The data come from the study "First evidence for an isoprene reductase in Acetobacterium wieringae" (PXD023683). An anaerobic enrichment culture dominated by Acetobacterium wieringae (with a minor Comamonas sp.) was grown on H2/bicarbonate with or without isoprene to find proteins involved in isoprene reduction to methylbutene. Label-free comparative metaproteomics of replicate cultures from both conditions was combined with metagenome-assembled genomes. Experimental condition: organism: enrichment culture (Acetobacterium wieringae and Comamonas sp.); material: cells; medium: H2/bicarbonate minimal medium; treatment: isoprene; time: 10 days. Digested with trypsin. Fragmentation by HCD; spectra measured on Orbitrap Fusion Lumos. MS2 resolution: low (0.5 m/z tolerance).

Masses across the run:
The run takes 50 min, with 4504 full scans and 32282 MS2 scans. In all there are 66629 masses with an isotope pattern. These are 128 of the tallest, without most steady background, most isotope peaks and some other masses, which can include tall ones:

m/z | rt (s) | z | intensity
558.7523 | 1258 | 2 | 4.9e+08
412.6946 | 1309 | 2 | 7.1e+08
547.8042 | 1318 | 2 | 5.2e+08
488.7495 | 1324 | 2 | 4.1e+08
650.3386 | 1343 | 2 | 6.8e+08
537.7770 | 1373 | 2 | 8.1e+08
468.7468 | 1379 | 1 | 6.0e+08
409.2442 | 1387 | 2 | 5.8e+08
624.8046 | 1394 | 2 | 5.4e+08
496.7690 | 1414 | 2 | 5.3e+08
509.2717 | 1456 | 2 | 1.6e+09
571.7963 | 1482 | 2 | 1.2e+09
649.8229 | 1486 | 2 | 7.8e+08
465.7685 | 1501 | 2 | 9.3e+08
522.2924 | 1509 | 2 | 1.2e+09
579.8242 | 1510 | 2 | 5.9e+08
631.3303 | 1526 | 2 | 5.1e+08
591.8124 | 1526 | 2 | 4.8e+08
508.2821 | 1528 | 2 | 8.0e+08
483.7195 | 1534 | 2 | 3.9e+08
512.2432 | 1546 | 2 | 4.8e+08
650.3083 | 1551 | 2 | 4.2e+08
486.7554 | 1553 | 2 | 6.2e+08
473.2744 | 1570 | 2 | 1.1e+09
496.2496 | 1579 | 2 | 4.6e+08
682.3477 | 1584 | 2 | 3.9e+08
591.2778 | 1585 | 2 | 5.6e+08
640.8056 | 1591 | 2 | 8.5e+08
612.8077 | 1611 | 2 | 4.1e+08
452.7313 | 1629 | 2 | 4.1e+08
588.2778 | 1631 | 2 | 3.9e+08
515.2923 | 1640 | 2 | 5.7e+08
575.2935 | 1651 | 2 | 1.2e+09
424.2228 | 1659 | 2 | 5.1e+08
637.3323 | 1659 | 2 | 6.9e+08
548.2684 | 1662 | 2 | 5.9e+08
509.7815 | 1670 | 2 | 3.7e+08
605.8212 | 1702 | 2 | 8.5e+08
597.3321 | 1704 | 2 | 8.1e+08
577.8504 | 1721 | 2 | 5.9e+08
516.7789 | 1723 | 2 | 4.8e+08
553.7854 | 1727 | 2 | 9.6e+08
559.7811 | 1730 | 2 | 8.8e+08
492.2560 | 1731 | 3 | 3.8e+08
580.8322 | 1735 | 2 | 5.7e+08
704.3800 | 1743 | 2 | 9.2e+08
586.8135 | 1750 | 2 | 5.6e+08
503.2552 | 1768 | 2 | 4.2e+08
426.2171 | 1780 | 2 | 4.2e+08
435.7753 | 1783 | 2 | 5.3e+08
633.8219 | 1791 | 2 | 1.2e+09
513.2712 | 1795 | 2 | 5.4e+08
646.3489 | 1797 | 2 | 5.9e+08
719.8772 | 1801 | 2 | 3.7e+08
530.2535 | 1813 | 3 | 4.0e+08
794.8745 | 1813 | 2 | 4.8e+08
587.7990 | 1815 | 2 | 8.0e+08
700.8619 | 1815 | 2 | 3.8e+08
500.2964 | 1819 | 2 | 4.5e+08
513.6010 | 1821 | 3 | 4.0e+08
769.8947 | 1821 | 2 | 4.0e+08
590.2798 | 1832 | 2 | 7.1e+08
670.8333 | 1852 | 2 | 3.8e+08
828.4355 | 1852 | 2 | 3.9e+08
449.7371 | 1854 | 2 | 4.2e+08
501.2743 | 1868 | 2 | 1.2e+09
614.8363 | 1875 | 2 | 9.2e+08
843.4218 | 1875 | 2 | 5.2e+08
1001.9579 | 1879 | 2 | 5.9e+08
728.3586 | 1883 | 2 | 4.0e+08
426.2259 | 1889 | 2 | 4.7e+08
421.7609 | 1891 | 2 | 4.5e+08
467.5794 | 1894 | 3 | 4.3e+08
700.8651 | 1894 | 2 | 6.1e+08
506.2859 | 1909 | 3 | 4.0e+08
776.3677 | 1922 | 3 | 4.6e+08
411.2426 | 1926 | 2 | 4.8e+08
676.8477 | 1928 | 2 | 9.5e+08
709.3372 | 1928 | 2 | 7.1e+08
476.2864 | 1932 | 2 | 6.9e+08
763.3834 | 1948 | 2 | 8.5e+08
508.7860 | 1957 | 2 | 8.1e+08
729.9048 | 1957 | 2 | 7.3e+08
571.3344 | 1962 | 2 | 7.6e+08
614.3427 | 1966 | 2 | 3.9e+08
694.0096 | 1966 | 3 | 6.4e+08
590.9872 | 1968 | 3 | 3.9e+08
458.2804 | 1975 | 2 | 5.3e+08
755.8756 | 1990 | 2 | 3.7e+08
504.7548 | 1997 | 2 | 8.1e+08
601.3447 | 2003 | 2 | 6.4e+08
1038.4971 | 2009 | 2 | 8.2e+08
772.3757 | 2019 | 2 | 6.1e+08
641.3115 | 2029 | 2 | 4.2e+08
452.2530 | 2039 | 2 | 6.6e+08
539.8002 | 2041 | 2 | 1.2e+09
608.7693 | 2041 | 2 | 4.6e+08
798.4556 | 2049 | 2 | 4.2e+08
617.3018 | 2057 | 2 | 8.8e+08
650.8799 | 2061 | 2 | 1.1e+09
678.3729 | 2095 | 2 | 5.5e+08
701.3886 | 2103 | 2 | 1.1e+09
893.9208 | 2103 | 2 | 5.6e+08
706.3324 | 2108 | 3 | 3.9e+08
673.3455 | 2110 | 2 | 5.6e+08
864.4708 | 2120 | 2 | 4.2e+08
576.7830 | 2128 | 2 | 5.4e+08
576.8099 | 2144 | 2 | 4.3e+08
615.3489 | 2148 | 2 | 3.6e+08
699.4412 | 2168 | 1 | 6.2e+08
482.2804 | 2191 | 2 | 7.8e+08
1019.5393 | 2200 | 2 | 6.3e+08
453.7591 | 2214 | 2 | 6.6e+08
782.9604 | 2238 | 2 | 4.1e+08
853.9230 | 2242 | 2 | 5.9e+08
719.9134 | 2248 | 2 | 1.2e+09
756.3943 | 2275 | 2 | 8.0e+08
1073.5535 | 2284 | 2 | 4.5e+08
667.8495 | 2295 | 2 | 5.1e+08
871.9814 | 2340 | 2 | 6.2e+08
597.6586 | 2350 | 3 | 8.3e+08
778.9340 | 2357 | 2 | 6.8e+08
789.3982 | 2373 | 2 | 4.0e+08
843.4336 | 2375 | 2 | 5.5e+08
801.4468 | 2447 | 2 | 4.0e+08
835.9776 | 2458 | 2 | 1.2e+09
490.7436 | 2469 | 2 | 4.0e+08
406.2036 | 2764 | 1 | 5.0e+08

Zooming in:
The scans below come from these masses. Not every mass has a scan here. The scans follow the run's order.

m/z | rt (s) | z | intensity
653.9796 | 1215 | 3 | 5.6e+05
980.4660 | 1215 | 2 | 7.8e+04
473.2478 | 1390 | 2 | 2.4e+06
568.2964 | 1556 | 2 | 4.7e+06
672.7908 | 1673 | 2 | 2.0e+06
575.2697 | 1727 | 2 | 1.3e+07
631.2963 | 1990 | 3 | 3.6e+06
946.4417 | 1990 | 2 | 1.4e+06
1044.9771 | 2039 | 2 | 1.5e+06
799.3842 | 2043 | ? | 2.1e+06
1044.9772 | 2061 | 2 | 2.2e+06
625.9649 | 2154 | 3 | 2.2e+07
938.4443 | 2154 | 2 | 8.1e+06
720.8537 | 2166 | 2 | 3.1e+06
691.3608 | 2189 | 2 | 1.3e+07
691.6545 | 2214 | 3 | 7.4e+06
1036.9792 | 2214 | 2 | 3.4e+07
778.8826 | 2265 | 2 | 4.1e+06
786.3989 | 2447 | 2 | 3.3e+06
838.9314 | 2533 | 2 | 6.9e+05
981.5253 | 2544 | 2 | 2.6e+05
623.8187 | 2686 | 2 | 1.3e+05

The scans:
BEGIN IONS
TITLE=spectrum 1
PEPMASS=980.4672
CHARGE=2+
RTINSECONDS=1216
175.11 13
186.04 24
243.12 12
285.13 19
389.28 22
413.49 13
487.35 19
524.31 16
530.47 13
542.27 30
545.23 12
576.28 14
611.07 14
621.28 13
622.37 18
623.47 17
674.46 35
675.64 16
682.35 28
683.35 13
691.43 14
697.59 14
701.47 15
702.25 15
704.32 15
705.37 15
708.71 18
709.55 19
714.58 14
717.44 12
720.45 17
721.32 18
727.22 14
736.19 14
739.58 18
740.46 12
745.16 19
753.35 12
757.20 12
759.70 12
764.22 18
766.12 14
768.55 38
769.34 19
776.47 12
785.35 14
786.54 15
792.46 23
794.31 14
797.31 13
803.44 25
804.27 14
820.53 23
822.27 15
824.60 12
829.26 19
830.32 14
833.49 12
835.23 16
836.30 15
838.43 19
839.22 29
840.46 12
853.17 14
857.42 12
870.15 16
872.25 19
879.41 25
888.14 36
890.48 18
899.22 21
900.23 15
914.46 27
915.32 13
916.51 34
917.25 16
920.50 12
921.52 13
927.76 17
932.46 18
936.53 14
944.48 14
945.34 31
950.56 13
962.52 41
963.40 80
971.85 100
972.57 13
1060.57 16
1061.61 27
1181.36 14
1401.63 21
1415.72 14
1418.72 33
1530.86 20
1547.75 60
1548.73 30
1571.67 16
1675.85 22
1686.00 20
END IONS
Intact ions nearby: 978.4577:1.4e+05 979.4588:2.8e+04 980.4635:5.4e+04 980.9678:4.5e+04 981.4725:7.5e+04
Plausible peptides: {"ANVKENNEEEEEGVNKK": "very strong, 99%"}
Labelled peaks: 186.04 = b2+, 285.13 = b3+, 389.28 = y3+, 524.31 = b5-H2O+, 542.27 = b5+, 674.46 = y6+, 675.64 = y6+ isotope, 753.35 = b7-NH3+, 786.54 = b14++ or y7-NH3+, 803.44 = y7+, 804.27 = y7+ isotope, 838.43 = y14++, 888.14 = y15++, 914.46 = y8-H2O+, 915.32 = y8-H2O+ isotope, 932.46 = y8+, 945.34 = y16++, 971.85 = prec-H2O++, 1061.61 = y9+, 1401.63 = y12-NH3+, 1415.72 = b12+, 1418.72 = y12+, 1547.75 = y13+, 1548.73 = y13+ isotope, 1571.67 = b14+, 1675.85 = y14+

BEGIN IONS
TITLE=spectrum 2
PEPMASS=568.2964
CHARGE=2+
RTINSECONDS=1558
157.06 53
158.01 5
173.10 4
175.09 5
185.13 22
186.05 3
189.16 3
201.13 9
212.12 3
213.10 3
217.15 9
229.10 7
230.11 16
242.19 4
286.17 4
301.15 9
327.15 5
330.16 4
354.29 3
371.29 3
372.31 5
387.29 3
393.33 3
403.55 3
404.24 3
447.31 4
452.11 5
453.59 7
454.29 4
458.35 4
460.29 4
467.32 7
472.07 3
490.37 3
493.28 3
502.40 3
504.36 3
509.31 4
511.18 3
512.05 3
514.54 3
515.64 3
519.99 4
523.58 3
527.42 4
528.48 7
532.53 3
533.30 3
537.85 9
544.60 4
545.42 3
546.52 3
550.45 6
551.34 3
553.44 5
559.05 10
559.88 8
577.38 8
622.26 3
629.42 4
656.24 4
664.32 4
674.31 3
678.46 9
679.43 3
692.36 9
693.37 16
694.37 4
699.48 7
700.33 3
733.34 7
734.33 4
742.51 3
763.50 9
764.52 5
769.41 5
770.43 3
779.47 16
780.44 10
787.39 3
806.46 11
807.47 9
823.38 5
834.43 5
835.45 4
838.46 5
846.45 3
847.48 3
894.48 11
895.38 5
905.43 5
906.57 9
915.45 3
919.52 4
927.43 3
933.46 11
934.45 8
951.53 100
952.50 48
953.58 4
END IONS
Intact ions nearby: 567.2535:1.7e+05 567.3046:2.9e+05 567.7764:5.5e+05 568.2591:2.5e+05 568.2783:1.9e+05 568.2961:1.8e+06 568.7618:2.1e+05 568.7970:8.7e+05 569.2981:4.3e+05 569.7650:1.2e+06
Plausible peptides: {"ALGDTTSTEIK": "very strong, 99%"}
Labelled peaks: 157.06 = a2+, 185.13 = b2+, 371.29 = y3-H2O+, 458.35 = b5+, 490.37 = y4+, 577.38 = y5+, 678.46 = y6+, 679.43 = y6+ isotope, 779.47 = y7+, 780.44 = y7+ isotope, 894.48 = y8+, 895.38 = y8+ isotope, 933.46 = y9-H2O+, 951.53 = y9+, 952.50 = y9+ isotope

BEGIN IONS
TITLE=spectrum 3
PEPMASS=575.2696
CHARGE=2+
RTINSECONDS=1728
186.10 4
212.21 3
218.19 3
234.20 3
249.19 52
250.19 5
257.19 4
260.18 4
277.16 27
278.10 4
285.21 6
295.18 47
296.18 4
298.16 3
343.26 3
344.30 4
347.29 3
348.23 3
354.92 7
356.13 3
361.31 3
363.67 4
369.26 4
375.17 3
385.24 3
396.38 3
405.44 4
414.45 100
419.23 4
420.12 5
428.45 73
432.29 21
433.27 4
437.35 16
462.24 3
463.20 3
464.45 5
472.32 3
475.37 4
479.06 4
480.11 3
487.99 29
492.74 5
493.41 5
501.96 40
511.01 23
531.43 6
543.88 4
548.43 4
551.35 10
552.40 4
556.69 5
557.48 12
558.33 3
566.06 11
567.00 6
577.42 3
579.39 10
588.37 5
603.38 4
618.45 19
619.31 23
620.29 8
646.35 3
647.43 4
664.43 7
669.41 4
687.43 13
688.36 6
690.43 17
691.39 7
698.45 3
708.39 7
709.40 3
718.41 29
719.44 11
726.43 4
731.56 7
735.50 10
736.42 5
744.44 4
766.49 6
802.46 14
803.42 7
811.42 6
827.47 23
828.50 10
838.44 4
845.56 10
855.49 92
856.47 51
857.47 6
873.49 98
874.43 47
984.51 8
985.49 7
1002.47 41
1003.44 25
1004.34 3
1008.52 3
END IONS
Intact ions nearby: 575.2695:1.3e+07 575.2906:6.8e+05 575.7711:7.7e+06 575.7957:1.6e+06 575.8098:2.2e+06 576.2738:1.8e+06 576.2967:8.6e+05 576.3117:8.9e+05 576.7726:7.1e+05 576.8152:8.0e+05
Plausible peptides: {"FEADRVHFE": "very strong, 99%"}
Labelled peaks: 249.19 = a2+, 277.16 = b2+, 295.18 = y2+, 348.23 = b3+, 428.45 = b7++ or y7-H2O++, 432.29 = y3+, 433.27 = y3+ isotope, 437.35 = y7++, 463.20 = b4+, 501.96 = y8++ or b8++, 619.31 = b5+, 620.29 = b5+ isotope, 669.41 = y5-H2O+, 687.43 = y5+, 688.36 = y5+ isotope, 690.43 = a6+, 718.41 = b6+, 719.44 = b6+ isotope, 802.46 = y6+, 803.42 = y6+ isotope, 827.47 = a7+, 838.44 = b7-NH3+, 855.49 = b7+, 856.47 = b7+ isotope, 873.49 = y7+, 874.43 = y7+ isotope, 1002.47 = y8+, 1003.44 = y8+ isotope

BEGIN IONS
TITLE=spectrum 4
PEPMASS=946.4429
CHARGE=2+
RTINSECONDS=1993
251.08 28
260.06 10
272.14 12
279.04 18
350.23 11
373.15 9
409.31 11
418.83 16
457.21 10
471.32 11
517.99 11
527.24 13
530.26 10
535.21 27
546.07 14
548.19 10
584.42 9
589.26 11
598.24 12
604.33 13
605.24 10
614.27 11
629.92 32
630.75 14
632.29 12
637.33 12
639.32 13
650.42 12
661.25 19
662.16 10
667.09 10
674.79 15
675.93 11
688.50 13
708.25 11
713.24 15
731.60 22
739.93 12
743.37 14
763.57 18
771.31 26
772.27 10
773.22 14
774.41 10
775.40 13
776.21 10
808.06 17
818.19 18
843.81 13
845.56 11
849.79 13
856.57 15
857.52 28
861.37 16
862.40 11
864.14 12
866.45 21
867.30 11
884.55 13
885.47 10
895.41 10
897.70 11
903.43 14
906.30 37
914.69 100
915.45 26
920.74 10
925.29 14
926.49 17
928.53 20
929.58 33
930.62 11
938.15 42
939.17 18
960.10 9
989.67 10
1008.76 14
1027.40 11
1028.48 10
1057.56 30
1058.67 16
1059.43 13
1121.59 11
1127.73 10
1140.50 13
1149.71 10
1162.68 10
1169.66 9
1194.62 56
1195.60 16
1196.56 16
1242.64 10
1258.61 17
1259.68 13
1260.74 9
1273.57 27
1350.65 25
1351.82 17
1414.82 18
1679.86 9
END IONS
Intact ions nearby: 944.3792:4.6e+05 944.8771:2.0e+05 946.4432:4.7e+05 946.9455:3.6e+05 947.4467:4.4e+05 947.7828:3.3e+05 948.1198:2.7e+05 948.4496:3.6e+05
Plausible peptides: {"DYAQGVHIM[Oxidation]SLGWENR": "very strong, 99%"}
Labelled peaks: 251.08 = a2+, 272.14 = y2-NH3+, 279.04 = b2+, 350.23 = b3+, 535.21 = b5+, 604.33 = y4+, 629.92 = y10++, 661.25 = y5+, 662.16 = y5+ isotope, 743.37 = a7+, 771.31 = b7+, 772.27 = b7+ isotope, 774.41 = y6+, 861.37 = y7+, 866.45 = b8-H2O+, 867.30 = b8-H2O+ isotope, 884.55 = b8+, 1121.59 = y9+, 1258.61 = y10+, 1259.68 = y10+ isotope, 1414.82 = y12+

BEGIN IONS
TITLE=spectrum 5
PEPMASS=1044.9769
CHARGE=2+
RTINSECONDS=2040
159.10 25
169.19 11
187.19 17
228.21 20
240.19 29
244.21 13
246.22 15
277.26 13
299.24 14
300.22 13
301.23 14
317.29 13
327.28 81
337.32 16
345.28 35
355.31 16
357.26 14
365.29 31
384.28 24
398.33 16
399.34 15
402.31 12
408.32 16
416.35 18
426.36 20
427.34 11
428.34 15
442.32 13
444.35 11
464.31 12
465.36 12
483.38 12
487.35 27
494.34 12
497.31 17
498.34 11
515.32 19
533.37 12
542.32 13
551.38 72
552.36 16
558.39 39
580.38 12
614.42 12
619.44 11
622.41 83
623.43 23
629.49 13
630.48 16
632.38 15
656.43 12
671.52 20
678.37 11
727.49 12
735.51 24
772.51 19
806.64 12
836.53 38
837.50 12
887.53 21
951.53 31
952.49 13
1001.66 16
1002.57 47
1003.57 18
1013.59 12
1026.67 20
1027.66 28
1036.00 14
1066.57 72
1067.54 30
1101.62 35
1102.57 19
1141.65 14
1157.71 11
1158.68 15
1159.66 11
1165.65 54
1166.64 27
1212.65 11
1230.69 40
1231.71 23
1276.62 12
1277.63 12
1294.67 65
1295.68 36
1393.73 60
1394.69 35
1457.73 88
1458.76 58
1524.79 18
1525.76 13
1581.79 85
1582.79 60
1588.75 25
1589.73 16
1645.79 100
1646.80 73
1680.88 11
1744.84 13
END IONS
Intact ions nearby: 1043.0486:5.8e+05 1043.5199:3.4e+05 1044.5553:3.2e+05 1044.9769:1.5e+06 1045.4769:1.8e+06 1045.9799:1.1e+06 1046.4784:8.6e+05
Plausible peptides: {"VSASVGMYEVDDTIAGEM[Oxidation]AK": "very strong, 99%"}
Labelled peaks: 169.19 = b2-H2O+, 187.19 = b2+, 240.19 = b3-H2O+, 317.29 = a4+, 327.28 = b4-H2O+, 345.28 = b4+, 365.29 = y3+, 416.35 = a5+, 426.36 = b5-H2O+, 444.35 = b5+, 483.38 = b6-H2O+, 494.34 = y4+, 533.37 = y5-H2O+, 551.38 = y5+, 552.36 = y5+ isotope, 614.42 = b7-H2O+, 622.41 = y6+, 623.43 = y6+ isotope, 632.38 = b7+, 735.51 = y7+, 836.53 = y8+, 837.50 = y8+ isotope, 951.53 = y9+, 952.49 = y9+ isotope, 1036.00 = prec-H2O++, 1066.57 = y10+, 1067.54 = y10+ isotope, 1165.65 = y11+, 1166.64 = y11+ isotope, 1276.62 = y12-H2O+, 1277.63 = y12-NH3+, 1294.67 = y12+, 1295.68 = y12+ isotope, 1457.73 = y13+, 1458.76 = y13+ isotope, 1588.75 = y14+, 1589.73 = y14+ isotope, 1645.79 = y15+, 1646.80 = y15+ isotope, 1744.84 = y16+

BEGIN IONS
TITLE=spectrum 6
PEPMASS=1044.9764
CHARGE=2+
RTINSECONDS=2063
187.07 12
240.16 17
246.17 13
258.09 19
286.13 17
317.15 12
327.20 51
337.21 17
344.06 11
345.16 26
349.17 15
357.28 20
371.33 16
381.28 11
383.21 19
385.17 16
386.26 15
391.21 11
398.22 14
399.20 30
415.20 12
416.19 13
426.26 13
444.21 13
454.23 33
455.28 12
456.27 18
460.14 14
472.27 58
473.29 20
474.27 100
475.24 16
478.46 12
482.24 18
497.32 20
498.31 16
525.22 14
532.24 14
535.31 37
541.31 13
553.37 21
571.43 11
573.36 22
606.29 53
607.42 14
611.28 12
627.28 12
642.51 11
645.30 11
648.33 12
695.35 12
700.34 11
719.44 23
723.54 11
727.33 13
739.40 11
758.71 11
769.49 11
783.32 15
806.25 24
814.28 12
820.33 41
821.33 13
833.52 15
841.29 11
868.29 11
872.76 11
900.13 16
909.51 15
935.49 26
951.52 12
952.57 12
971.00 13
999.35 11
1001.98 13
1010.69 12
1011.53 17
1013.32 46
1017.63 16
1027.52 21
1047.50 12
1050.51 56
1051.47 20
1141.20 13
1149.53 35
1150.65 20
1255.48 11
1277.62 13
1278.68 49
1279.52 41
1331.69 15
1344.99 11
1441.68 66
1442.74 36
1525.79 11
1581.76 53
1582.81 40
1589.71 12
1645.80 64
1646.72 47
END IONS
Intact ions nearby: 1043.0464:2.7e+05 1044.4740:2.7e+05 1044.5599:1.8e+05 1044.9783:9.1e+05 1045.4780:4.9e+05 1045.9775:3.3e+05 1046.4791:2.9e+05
The same precursor as scan 5 and at about the same time. A modification may sit on another residue here, which would move the fragments between the two sites. Shared peaks include that scan's b2+, b4+, b5+ and y15+.
Plausible peptides: {"VSASVGM[Oxidation]YEVDDTIAGEMAK": "very strong, 99%"}
Labelled peaks: 187.07 = b2+, 240.16 = b3-H2O+, 258.09 = b3+, 317.15 = a4+, 327.20 = b4-H2O+, 345.16 = b4+, 349.17 = y3+, 416.19 = a5+, 426.26 = b5-H2O+, 444.21 = b5+, 535.31 = y5+, 606.29 = y6+, 607.42 = y6+ isotope, 648.33 = b7+, 719.44 = y7+, 783.32 = a8+, 820.33 = y8+, 821.33 = y8+ isotope, 935.49 = y9+, 1011.53 = a10+, 1050.51 = y10+, 1051.47 = y10+ isotope, 1149.53 = y11+, 1150.65 = y11+ isotope, 1278.68 = y12+, 1279.52 = y12+ isotope, 1441.68 = y13+, 1442.74 = y13+ isotope, 1645.80 = y15+, 1646.72 = y15+ isotope

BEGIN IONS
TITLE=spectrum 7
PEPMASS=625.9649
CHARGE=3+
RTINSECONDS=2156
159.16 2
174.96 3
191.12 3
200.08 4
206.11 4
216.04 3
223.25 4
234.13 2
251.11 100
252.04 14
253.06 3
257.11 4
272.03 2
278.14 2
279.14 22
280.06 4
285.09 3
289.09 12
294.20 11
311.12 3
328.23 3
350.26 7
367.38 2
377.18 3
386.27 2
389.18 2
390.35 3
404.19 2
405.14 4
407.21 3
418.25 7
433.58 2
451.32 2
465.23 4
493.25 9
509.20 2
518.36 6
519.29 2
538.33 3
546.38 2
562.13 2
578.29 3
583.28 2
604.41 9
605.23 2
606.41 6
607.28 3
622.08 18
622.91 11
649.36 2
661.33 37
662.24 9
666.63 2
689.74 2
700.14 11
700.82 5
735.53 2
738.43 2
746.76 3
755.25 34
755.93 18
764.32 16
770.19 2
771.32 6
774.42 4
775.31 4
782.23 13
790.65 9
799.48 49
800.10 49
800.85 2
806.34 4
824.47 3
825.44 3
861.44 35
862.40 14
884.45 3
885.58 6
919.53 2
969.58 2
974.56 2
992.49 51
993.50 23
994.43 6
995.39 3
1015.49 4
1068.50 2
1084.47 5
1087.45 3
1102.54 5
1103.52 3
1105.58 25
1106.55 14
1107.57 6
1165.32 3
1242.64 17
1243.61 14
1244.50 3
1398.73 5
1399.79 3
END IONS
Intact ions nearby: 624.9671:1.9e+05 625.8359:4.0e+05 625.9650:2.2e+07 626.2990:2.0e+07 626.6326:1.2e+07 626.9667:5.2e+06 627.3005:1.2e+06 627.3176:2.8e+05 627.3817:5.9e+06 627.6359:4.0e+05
Compared with scan 4, the neutral mass is about 16.00 Da lighter. Shared peaks include scan 4's b2+, b3+, b7+, b8+, y4+, y5+, y6+ and y7+. Moved by the same mass, divided by the ion's charge: that scan's y9+ to 1105.58, y10+ to 1242.64, y10++ to 622.08, y12+ to 1398.73.
Plausible peptides: {"DYAQGVHIMSLGWENR": "very strong, 99%"}
Labelled peaks: 159.16 = imm. W, 251.11 = a2+, 279.14 = b2+, 289.09 = y2+, 350.26 = b3+, 418.25 = y3+, 604.41 = y4+, 605.23 = y4+ isotope, 622.08 = y10++, 661.33 = y5+, 662.24 = y5+ isotope, 700.14 = y12++, 764.32 = y13++, 771.32 = b7+, 774.42 = y6+, 790.65 = y14-H2O++, 799.48 = y14++, 861.44 = y7+, 862.40 = y7+ isotope, 884.45 = b8+, 992.49 = y8+, 993.50 = y8+ isotope, 1015.49 = b9+, 1084.47 = b10-H2O+, 1102.54 = b10+, 1103.52 = b10+ isotope, 1105.58 = y9+, 1106.55 = y9+ isotope, 1242.64 = y10+, 1243.61 = y10+ isotope, 1398.73 = y12+, 1399.79 = y12+ isotope

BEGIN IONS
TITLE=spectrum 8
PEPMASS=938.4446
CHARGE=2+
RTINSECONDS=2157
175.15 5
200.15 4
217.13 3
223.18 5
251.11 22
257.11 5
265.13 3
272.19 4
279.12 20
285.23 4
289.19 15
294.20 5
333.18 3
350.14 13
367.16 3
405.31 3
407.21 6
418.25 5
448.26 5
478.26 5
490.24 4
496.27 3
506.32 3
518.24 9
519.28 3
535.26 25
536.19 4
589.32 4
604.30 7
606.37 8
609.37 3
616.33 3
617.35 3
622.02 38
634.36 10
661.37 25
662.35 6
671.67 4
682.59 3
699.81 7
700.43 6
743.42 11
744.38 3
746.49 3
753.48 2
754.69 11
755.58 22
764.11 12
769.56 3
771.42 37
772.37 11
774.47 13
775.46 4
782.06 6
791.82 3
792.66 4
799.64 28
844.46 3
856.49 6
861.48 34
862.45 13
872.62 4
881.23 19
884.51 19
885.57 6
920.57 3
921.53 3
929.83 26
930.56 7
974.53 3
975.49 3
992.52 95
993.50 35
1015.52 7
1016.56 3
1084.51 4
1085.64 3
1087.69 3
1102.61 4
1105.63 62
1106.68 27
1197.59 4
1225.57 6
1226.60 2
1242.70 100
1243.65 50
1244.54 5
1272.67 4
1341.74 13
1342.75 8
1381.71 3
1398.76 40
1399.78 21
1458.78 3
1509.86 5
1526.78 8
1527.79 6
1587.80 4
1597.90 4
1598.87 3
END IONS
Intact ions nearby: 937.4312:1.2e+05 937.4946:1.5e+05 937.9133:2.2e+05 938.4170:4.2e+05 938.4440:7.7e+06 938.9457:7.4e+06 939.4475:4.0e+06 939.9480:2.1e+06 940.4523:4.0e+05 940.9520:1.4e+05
Same neutral mass as scan 7, in a different charge state and at about the same time. Recurring here: scan 7's y7+, y8+, y9+, y10+, y10++, y12+, y13++ and y14++.
Plausible peptides: {"DYAQGVHIMSLGWENR": "very strong, 99%"}
Labelled peaks: 175.15 = y1+, 251.11 = a2+, 272.19 = y2-NH3+, 279.12 = b2+, 289.19 = y2+, 350.14 = b3+, 418.25 = y3+, 478.26 = b4+, 518.24 = b5-NH3+, 519.28 = b5-NH3+ isotope, 535.26 = b5+, 536.19 = b5+ isotope, 604.30 = y4+, 606.37 = a6+, 616.33 = b6-H2O+, 617.35 = b6-NH3+, 622.02 = y10++, 634.36 = b6+, 661.37 = y5+, 662.35 = y5+ isotope, 743.42 = a7+, 753.48 = b7-H2O+, 764.11 = y13++, 771.42 = b7+, 772.37 = b7+ isotope, 774.47 = y6+, 775.46 = y6+ isotope, 799.64 = y14++, 844.46 = y7-NH3+, 856.49 = a8+, 861.48 = y7+, 862.45 = y7+ isotope, 881.23 = y15++, 884.51 = b8+, 885.57 = b8+ isotope, 929.83 = prec-H2O++, 974.53 = y8-H2O+, 992.52 = y8+, 993.50 = y8+ isotope, 1015.52 = b9+, 1016.56 = b9+ isotope, 1084.51 = b10-H2O+, 1087.69 = y9-H2O+, 1102.61 = b10+, 1105.63 = y9+, 1106.68 = y9+ isotope, 1197.59 = b11-H2O+, 1225.57 = y10-NH3+, 1226.60 = y10-NH3+ isotope, 1242.70 = y10+, 1243.65 = y10+ isotope, 1272.67 = b12+, 1341.74 = y11+, 1342.75 = y11+ isotope, 1381.71 = y12-NH3+, 1398.76 = y12+, 1399.78 = y12+ isotope, 1458.78 = b13+, 1509.86 = y13-NH3+, 1526.78 = y13+, 1527.79 = y13+ isotope, 1587.80 = b14+, 1597.90 = y14+, 1598.87 = y14+ isotope

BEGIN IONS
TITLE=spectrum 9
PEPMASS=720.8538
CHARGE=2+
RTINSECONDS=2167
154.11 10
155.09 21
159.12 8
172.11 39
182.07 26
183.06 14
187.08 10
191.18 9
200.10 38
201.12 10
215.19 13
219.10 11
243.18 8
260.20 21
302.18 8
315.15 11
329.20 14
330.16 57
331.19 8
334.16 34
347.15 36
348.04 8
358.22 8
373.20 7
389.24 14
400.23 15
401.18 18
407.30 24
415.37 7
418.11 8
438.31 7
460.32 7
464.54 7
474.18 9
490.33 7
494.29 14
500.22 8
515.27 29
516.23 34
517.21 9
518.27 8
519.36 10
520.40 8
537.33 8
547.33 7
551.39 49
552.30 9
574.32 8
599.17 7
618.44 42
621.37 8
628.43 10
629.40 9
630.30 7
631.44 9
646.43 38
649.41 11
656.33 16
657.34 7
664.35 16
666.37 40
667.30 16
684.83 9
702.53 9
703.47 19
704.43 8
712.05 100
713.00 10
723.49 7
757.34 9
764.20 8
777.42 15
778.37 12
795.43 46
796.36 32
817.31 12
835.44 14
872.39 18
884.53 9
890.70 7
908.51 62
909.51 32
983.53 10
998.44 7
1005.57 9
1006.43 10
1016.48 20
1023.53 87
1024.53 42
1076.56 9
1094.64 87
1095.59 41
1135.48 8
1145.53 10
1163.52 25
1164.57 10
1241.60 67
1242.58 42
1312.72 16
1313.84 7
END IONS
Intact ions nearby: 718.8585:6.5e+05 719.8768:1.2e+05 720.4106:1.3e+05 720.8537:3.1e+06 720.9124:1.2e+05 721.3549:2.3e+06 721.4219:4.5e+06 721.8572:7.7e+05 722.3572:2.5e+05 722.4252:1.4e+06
Plausible peptides: {"QAFADLEDGSFIK": "very strong, 99%"}
Labelled peaks: 172.11 = a2+, 182.07 = b2-H2O+, 200.10 = b2+, 243.18 = y2-NH3+, 260.20 = y2+, 329.20 = b3-H2O+, 330.16 = b3-NH3+, 334.16 = y6++, 347.15 = b3+, 400.23 = b4-H2O+, 401.18 = b4-NH3+, 407.30 = y3+, 418.11 = b4+, 494.29 = y4+, 515.27 = b5-H2O+, 516.23 = b5-NH3+, 517.21 = b5-NH3+ isotope, 551.39 = y5+, 552.30 = y5+ isotope, 621.37 = y11++, 628.43 = b6-H2O+, 646.43 = b6+, 666.37 = y6+, 667.30 = y6+ isotope, 712.05 = prec-H2O++, 757.34 = b7-H2O+, 777.42 = y7-H2O+, 795.43 = y7+, 872.39 = b8-H2O+, 908.51 = y8+, 909.51 = y8+ isotope, 1005.57 = y9-H2O+, 1016.48 = b10-H2O+, 1023.53 = y9+, 1024.53 = y9+ isotope, 1076.56 = y10-H2O+, 1094.64 = y10+, 1095.59 = y10+ isotope, 1163.52 = b11-H2O+, 1164.57 = b11-H2O+ isotope, 1241.60 = y11+, 1242.58 = y11+ isotope, 1312.72 = y12+, 1313.84 = y12+ isotope

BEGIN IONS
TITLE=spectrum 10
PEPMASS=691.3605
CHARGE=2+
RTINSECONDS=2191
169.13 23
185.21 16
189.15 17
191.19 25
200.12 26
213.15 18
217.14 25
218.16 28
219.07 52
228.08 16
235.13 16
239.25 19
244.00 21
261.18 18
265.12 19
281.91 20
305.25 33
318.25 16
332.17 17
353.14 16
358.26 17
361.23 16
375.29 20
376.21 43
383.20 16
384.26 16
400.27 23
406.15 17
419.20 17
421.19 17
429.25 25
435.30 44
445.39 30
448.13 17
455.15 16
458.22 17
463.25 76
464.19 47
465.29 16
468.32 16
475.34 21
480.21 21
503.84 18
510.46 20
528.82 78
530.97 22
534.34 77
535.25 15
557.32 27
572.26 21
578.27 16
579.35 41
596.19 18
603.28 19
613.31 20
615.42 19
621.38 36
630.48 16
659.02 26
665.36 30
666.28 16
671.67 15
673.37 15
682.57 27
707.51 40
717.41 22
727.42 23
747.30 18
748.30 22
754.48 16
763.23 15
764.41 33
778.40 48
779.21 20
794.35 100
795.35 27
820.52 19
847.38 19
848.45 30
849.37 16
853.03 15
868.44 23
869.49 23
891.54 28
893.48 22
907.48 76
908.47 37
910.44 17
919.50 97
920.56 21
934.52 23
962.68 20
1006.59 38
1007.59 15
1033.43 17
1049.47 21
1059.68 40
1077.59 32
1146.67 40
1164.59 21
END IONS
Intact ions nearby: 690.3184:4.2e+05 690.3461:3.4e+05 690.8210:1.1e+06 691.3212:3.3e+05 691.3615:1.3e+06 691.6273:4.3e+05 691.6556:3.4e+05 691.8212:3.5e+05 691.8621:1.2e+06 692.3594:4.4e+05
Plausible peptides: {"[Gln->pyro-Glu]-QITHAMELVASAK": "very strong, 99%"}
Labelled peaks: 218.16 = y2+, 305.25 = y3+, 358.26 = y4-H2O+, 376.21 = y4+, 435.30 = a4+, 463.25 = b4+, 475.34 = y5+, 528.82 = y10++, 534.34 = b5+, 535.25 = b5+ isotope, 579.35 = y11++, 665.36 = b6+, 666.28 = b6+ isotope, 682.57 = prec-H2O++, 717.41 = y7+, 794.35 = b7+, 795.35 = b7+ isotope, 848.45 = y8+, 849.37 = y8+ isotope, 907.48 = b8+, 908.47 = b8+ isotope, 919.50 = y9+, 920.56 = y9+ isotope, 1006.59 = b9+, 1007.59 = b9+ isotope, 1077.59 = b10+, 1164.59 = b11+

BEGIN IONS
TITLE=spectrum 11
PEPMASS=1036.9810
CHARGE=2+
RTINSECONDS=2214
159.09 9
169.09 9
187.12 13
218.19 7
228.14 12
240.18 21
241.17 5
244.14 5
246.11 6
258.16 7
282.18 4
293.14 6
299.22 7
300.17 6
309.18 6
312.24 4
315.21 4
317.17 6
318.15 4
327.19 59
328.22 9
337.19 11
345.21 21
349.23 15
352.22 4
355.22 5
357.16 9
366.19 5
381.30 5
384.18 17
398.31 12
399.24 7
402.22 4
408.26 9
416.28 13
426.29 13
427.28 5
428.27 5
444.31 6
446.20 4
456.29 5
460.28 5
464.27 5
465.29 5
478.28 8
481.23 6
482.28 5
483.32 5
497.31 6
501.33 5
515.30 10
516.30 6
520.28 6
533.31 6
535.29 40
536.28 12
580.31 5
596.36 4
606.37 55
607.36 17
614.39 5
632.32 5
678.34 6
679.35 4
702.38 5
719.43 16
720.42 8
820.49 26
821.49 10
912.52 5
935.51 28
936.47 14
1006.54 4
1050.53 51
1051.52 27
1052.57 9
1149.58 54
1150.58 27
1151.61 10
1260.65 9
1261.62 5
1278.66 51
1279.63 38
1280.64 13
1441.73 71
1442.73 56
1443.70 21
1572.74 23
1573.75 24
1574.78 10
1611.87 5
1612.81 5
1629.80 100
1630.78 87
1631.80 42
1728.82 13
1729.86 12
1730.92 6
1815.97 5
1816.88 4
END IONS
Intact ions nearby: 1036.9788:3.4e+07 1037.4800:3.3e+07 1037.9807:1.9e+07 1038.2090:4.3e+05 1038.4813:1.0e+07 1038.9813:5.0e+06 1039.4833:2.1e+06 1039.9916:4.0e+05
Relative to scan 6, the neutral mass is about 15.99 Da lighter. Shared peaks include scan 6's y6+, y7+, y8+, y9+, y10+, y11+, y12+ and y13+. Moved by the same mass: that scan's b7+ to 632.32, y15+ to 1629.80.
Plausible peptides: {"VSASVGMYEVDDTIAGEMAK": "very strong, 99%"}
Labelled peaks: 159.09 = a2+, 169.09 = b2-H2O+, 187.12 = b2+, 218.19 = y2+, 240.18 = b3-H2O+, 258.16 = b3+, 317.17 = a4+, 327.19 = b4-H2O+, 345.21 = b4+, 349.23 = y3+, 416.28 = a5+, 426.29 = b5-H2O+, 444.31 = b5+, 460.28 = y4-H2O+, 478.28 = y4+, 483.32 = b6-H2O+, 501.33 = b6+, 535.29 = y5+, 536.28 = y5+ isotope, 606.37 = y6+, 607.36 = y6+ isotope, 614.39 = b7-H2O+, 632.32 = b7+, 702.38 = y7-NH3+, 719.43 = y7+, 720.42 = y7+ isotope, 820.49 = y8+, 821.49 = y8+ isotope, 935.51 = y9+, 936.47 = y9+ isotope, 1006.54 = b10-NH3+, 1050.53 = y10+, 1051.52 = y10+ isotope, 1149.58 = y11+, 1150.58 = y11+ isotope, 1260.65 = y12-H2O+, 1278.66 = y12+, 1279.63 = y12+ isotope, 1441.73 = y13+, 1442.73 = y13+ isotope, 1572.74 = y14+, 1573.75 = y14+ isotope, 1611.87 = y15-H2O+, 1629.80 = y15+, 1630.78 = y15+ isotope, 1728.82 = y16+, 1729.86 = y16+ isotope, 1815.97 = y17+, 1816.88 = y17+ isotope

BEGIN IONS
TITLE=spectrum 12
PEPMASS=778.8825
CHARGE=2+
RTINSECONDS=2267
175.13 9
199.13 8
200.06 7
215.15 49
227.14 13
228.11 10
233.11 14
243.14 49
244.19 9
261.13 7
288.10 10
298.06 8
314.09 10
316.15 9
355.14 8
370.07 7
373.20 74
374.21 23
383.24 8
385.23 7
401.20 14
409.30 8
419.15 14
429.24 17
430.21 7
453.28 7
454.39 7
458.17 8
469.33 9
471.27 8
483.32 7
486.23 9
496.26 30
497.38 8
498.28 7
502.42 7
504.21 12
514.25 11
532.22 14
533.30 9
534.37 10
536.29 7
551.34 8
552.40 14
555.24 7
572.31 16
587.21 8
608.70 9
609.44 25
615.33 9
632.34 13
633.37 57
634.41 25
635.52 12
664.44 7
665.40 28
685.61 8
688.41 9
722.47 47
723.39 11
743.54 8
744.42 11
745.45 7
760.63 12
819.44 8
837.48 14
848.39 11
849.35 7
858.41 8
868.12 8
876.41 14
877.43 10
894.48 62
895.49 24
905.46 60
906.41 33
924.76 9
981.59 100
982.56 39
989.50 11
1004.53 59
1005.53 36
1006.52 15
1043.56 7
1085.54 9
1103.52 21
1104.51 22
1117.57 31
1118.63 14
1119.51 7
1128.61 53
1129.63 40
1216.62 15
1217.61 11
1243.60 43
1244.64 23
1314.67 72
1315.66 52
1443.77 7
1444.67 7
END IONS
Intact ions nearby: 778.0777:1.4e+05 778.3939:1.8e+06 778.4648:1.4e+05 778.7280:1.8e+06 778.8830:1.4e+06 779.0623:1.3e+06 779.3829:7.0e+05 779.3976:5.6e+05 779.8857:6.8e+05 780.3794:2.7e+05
Plausible peptides: {"LEADFSGDLLSAYR": "very strong, 99%"}
Labelled peaks: 175.13 = y1+, 215.15 = a2+, 243.14 = b2+, 314.09 = b3+, 401.20 = a4+, 409.30 = y3+, 429.24 = b4+, 496.26 = y4+, 497.38 = y4+ isotope, 609.44 = y5+, 722.47 = y6+, 723.39 = y6+ isotope, 819.44 = y7-H2O+, 837.48 = y7+, 894.48 = y8+, 895.49 = y8+ isotope, 981.59 = y9+, 982.56 = y9+ isotope, 1043.56 = b10-H2O+, 1128.61 = y10+, 1129.63 = y10+ isotope, 1243.60 = y11+, 1244.64 = y11+ isotope, 1314.67 = y12+, 1315.66 = y12+ isotope, 1443.77 = y13+, 1444.67 = y13+ isotope

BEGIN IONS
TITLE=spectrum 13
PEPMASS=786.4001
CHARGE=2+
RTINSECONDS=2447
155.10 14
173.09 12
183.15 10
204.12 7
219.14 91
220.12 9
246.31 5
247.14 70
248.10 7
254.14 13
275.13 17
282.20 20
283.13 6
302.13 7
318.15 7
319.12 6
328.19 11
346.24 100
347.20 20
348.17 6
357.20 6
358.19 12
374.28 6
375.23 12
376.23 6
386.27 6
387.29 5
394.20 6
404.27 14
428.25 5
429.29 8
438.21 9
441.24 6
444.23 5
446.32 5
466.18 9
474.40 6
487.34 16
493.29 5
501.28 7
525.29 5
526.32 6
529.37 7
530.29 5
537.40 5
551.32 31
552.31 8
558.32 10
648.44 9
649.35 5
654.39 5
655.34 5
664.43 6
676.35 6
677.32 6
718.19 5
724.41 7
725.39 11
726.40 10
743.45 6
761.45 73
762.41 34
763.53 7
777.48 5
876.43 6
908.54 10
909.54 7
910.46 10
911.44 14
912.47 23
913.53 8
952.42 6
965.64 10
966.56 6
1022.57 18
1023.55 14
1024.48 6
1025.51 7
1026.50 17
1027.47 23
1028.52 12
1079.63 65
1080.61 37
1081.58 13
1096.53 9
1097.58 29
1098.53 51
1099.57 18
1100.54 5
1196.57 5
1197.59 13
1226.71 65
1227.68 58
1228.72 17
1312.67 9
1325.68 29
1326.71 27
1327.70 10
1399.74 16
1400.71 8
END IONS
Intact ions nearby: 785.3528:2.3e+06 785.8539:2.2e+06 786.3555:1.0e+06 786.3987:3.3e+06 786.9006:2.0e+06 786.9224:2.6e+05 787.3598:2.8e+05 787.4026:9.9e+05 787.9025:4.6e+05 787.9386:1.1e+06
Plausible peptides: {"M[Oxidation]VVFGGGFPIFEAGK": "very strong, 99%"}
Labelled peaks: 204.12 = y2+, 219.14 = a2+, 247.14 = b2+, 275.13 = y3+, 318.15 = a3+, 328.19 = b3-H2O+, 346.24 = b3+, 386.27 = y4-H2O+, 404.27 = y4+, 493.29 = b4+, 551.32 = y5+, 552.31 = y5+ isotope, 743.45 = y7-H2O+, 761.45 = y7+, 762.41 = y7+ isotope, 777.48 = prec-H2O++, 908.54 = y8+, 909.54 = y8+ isotope, 965.64 = y9+, 966.56 = y9+ isotope, 1022.57 = y10+, 1023.55 = y10+ isotope, 1079.63 = y11+, 1080.61 = y11+ isotope, 1226.71 = y12+, 1227.68 = y12+ isotope, 1325.68 = y13+, 1326.71 = y13+ isotope

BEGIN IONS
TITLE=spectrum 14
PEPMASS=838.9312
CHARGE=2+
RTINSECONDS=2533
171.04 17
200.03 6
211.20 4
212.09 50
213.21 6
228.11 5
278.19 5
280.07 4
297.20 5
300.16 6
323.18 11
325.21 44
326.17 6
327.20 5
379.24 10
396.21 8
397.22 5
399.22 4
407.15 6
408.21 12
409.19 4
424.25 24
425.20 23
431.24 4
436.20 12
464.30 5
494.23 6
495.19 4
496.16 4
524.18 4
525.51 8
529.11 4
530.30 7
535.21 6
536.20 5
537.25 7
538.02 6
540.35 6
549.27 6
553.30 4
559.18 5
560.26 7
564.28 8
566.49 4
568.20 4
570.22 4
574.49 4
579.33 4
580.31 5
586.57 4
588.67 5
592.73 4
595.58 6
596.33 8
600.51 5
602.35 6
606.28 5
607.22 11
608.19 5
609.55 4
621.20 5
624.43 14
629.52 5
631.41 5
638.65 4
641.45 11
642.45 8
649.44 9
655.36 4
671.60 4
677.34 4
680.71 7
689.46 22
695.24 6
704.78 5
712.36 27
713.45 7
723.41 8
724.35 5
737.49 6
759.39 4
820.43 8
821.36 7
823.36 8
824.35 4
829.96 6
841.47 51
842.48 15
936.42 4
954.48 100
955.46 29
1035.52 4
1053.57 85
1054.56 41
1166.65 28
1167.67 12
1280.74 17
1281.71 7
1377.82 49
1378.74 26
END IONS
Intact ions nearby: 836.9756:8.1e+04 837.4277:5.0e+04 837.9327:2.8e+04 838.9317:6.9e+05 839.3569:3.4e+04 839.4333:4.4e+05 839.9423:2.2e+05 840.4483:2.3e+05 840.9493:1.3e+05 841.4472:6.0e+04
Plausible peptides: {"GLEPNIVIEATDFMK": "very strong, 99%"}
Labelled peaks: 171.04 = b2+, 278.19 = y2+, 300.16 = b3+, 379.24 = b4-H2O+, 407.15 = y3-H2O+, 408.21 = y3-NH3+, 409.19 = y3-NH3+ isotope, 494.23 = b5-NH3+, 540.35 = y4+, 596.33 = a6+, 606.28 = b6-H2O+, 607.22 = b6-NH3+, 608.19 = b6-NH3+ isotope, 624.43 = b6+, 641.45 = y5+, 689.46 = y12++, 712.36 = y6+, 713.45 = y6+ isotope, 723.41 = b7+, 823.36 = y7-H2O+, 841.47 = y7+, 842.48 = y7+ isotope, 936.42 = y8-H2O+, 954.48 = y8+, 955.46 = y8+ isotope, 1035.52 = y9-H2O+, 1053.57 = y9+, 1054.56 = y9+ isotope, 1166.65 = y10+, 1167.67 = y10+ isotope, 1280.74 = y11+, 1281.71 = y11+ isotope, 1377.82 = y12+, 1378.74 = y12+ isotope

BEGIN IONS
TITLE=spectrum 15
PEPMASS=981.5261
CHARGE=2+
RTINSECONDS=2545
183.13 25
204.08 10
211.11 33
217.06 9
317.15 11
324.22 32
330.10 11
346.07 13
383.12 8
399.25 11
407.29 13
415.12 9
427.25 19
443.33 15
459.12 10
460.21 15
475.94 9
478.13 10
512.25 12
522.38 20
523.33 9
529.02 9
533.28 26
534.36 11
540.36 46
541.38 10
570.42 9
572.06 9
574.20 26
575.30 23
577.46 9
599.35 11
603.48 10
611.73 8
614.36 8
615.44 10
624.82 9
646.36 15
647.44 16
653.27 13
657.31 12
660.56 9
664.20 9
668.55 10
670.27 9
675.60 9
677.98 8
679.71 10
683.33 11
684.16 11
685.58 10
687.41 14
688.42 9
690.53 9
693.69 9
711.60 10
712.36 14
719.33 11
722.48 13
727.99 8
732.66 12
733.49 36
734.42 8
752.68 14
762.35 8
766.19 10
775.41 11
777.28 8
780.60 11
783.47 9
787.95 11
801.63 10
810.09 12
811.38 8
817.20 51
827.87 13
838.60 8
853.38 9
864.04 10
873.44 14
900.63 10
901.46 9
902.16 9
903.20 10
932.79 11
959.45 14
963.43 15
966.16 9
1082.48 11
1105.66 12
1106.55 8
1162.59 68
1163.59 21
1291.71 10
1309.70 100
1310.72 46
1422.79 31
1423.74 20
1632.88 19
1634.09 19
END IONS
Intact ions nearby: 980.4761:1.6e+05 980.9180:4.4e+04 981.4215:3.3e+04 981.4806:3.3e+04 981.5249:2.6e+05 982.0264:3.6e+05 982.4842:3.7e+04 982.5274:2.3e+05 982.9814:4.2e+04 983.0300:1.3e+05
Plausible peptides: {"TDIPLIFGSDAVSISEIGK": "very strong, 99%"}
Labelled peaks: 204.08 = y2+, 217.06 = b2+, 317.15 = y3+, 330.10 = b3+, 399.25 = a4+, 427.25 = b4+, 512.25 = a5+, 522.38 = b5-H2O+, 523.33 = b5-H2O+ isotope, 533.28 = y5+, 534.36 = y5+ isotope, 540.36 = b5+, 541.38 = b5+ isotope, 646.36 = y6+, 653.27 = b6+, 733.49 = y7+, 734.42 = y7+ isotope, 817.20 = y16++, 1105.66 = y11+, 1106.55 = y11+ isotope, 1162.59 = y12+, 1163.59 = y12+ isotope, 1291.71 = y13-H2O+, 1309.70 = y13+, 1310.72 = y13+ isotope, 1422.79 = y14+, 1423.74 = y14+ isotope, 1632.88 = y16+

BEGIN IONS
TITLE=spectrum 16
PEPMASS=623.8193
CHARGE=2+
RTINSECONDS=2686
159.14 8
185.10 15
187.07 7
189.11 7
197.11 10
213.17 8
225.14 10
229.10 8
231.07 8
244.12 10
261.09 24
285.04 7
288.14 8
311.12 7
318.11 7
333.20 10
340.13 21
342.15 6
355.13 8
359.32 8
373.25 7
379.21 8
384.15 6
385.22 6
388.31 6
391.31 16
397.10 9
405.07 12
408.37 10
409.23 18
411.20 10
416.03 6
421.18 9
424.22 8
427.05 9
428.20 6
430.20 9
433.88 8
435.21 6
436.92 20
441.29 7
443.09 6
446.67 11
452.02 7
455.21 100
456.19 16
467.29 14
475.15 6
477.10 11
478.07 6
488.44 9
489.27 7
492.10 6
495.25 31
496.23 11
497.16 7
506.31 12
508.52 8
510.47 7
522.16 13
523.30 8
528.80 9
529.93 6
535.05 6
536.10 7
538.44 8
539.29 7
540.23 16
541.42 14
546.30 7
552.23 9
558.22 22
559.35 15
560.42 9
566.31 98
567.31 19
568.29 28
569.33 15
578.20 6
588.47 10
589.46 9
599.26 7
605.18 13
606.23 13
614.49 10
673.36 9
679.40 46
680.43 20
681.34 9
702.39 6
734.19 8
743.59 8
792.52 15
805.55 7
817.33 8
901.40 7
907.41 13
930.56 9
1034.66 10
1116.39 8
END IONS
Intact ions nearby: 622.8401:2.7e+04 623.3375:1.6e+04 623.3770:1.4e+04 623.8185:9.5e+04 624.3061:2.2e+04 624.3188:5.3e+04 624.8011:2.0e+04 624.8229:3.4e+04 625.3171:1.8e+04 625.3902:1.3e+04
Plausible peptides: {"[Gln->pyro-Glu]-QLDDLLASFNK": "very strong, 99%"}
Labelled peaks: 197.11 = a2+, 225.14 = b2+, 244.12 = y2-NH3+, 261.09 = y2+, 340.13 = b3+, 408.37 = y3+, 455.21 = b4+, 456.19 = b4+ isotope, 495.25 = y4+, 496.23 = y4+ isotope, 566.31 = y5+, 567.31 = y5+ isotope, 568.29 = b5+, 679.40 = y6+, 680.43 = y6+ isotope, 792.52 = y7+, 907.41 = y8+

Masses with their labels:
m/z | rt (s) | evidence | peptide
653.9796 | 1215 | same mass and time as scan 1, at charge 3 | ANVKENNEEEEEGVNKK
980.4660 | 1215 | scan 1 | ANVKENNEEEEEGVNKK
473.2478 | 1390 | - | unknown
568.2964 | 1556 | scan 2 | ALGDTTSTEIK
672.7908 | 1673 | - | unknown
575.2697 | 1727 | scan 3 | FEADRVHFE
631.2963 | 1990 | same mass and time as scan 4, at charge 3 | DYAQGVHIM[Oxidation]SLGWENR
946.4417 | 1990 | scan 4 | DYAQGVHIM[Oxidation]SLGWENR
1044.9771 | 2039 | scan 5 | VSASVGMYEVDDTIAGEM[Oxidation]AK
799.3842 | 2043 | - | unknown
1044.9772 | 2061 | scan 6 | VSASVGM[Oxidation]YEVDDTIAGEMAK
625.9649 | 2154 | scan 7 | DYAQGVHIMSLGWENR
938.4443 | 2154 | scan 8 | DYAQGVHIMSLGWENR
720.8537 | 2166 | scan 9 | QAFADLEDGSFIK
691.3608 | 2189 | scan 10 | [Gln->pyro-Glu]-QITHAMELVASAK
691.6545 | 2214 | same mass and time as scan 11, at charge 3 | VSASVGMYEVDDTIAGEMAK
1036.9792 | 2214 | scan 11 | VSASVGMYEVDDTIAGEMAK
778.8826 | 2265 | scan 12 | LEADFSGDLLSAYR
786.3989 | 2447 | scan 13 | M[Oxidation]VVFGGGFPIFEAGK
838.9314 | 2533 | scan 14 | GLEPNIVIEATDFMK
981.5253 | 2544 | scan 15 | TDIPLIFGSDAVSISEIGK
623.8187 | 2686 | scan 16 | [Gln->pyro-Glu]-QLDDLLASFNK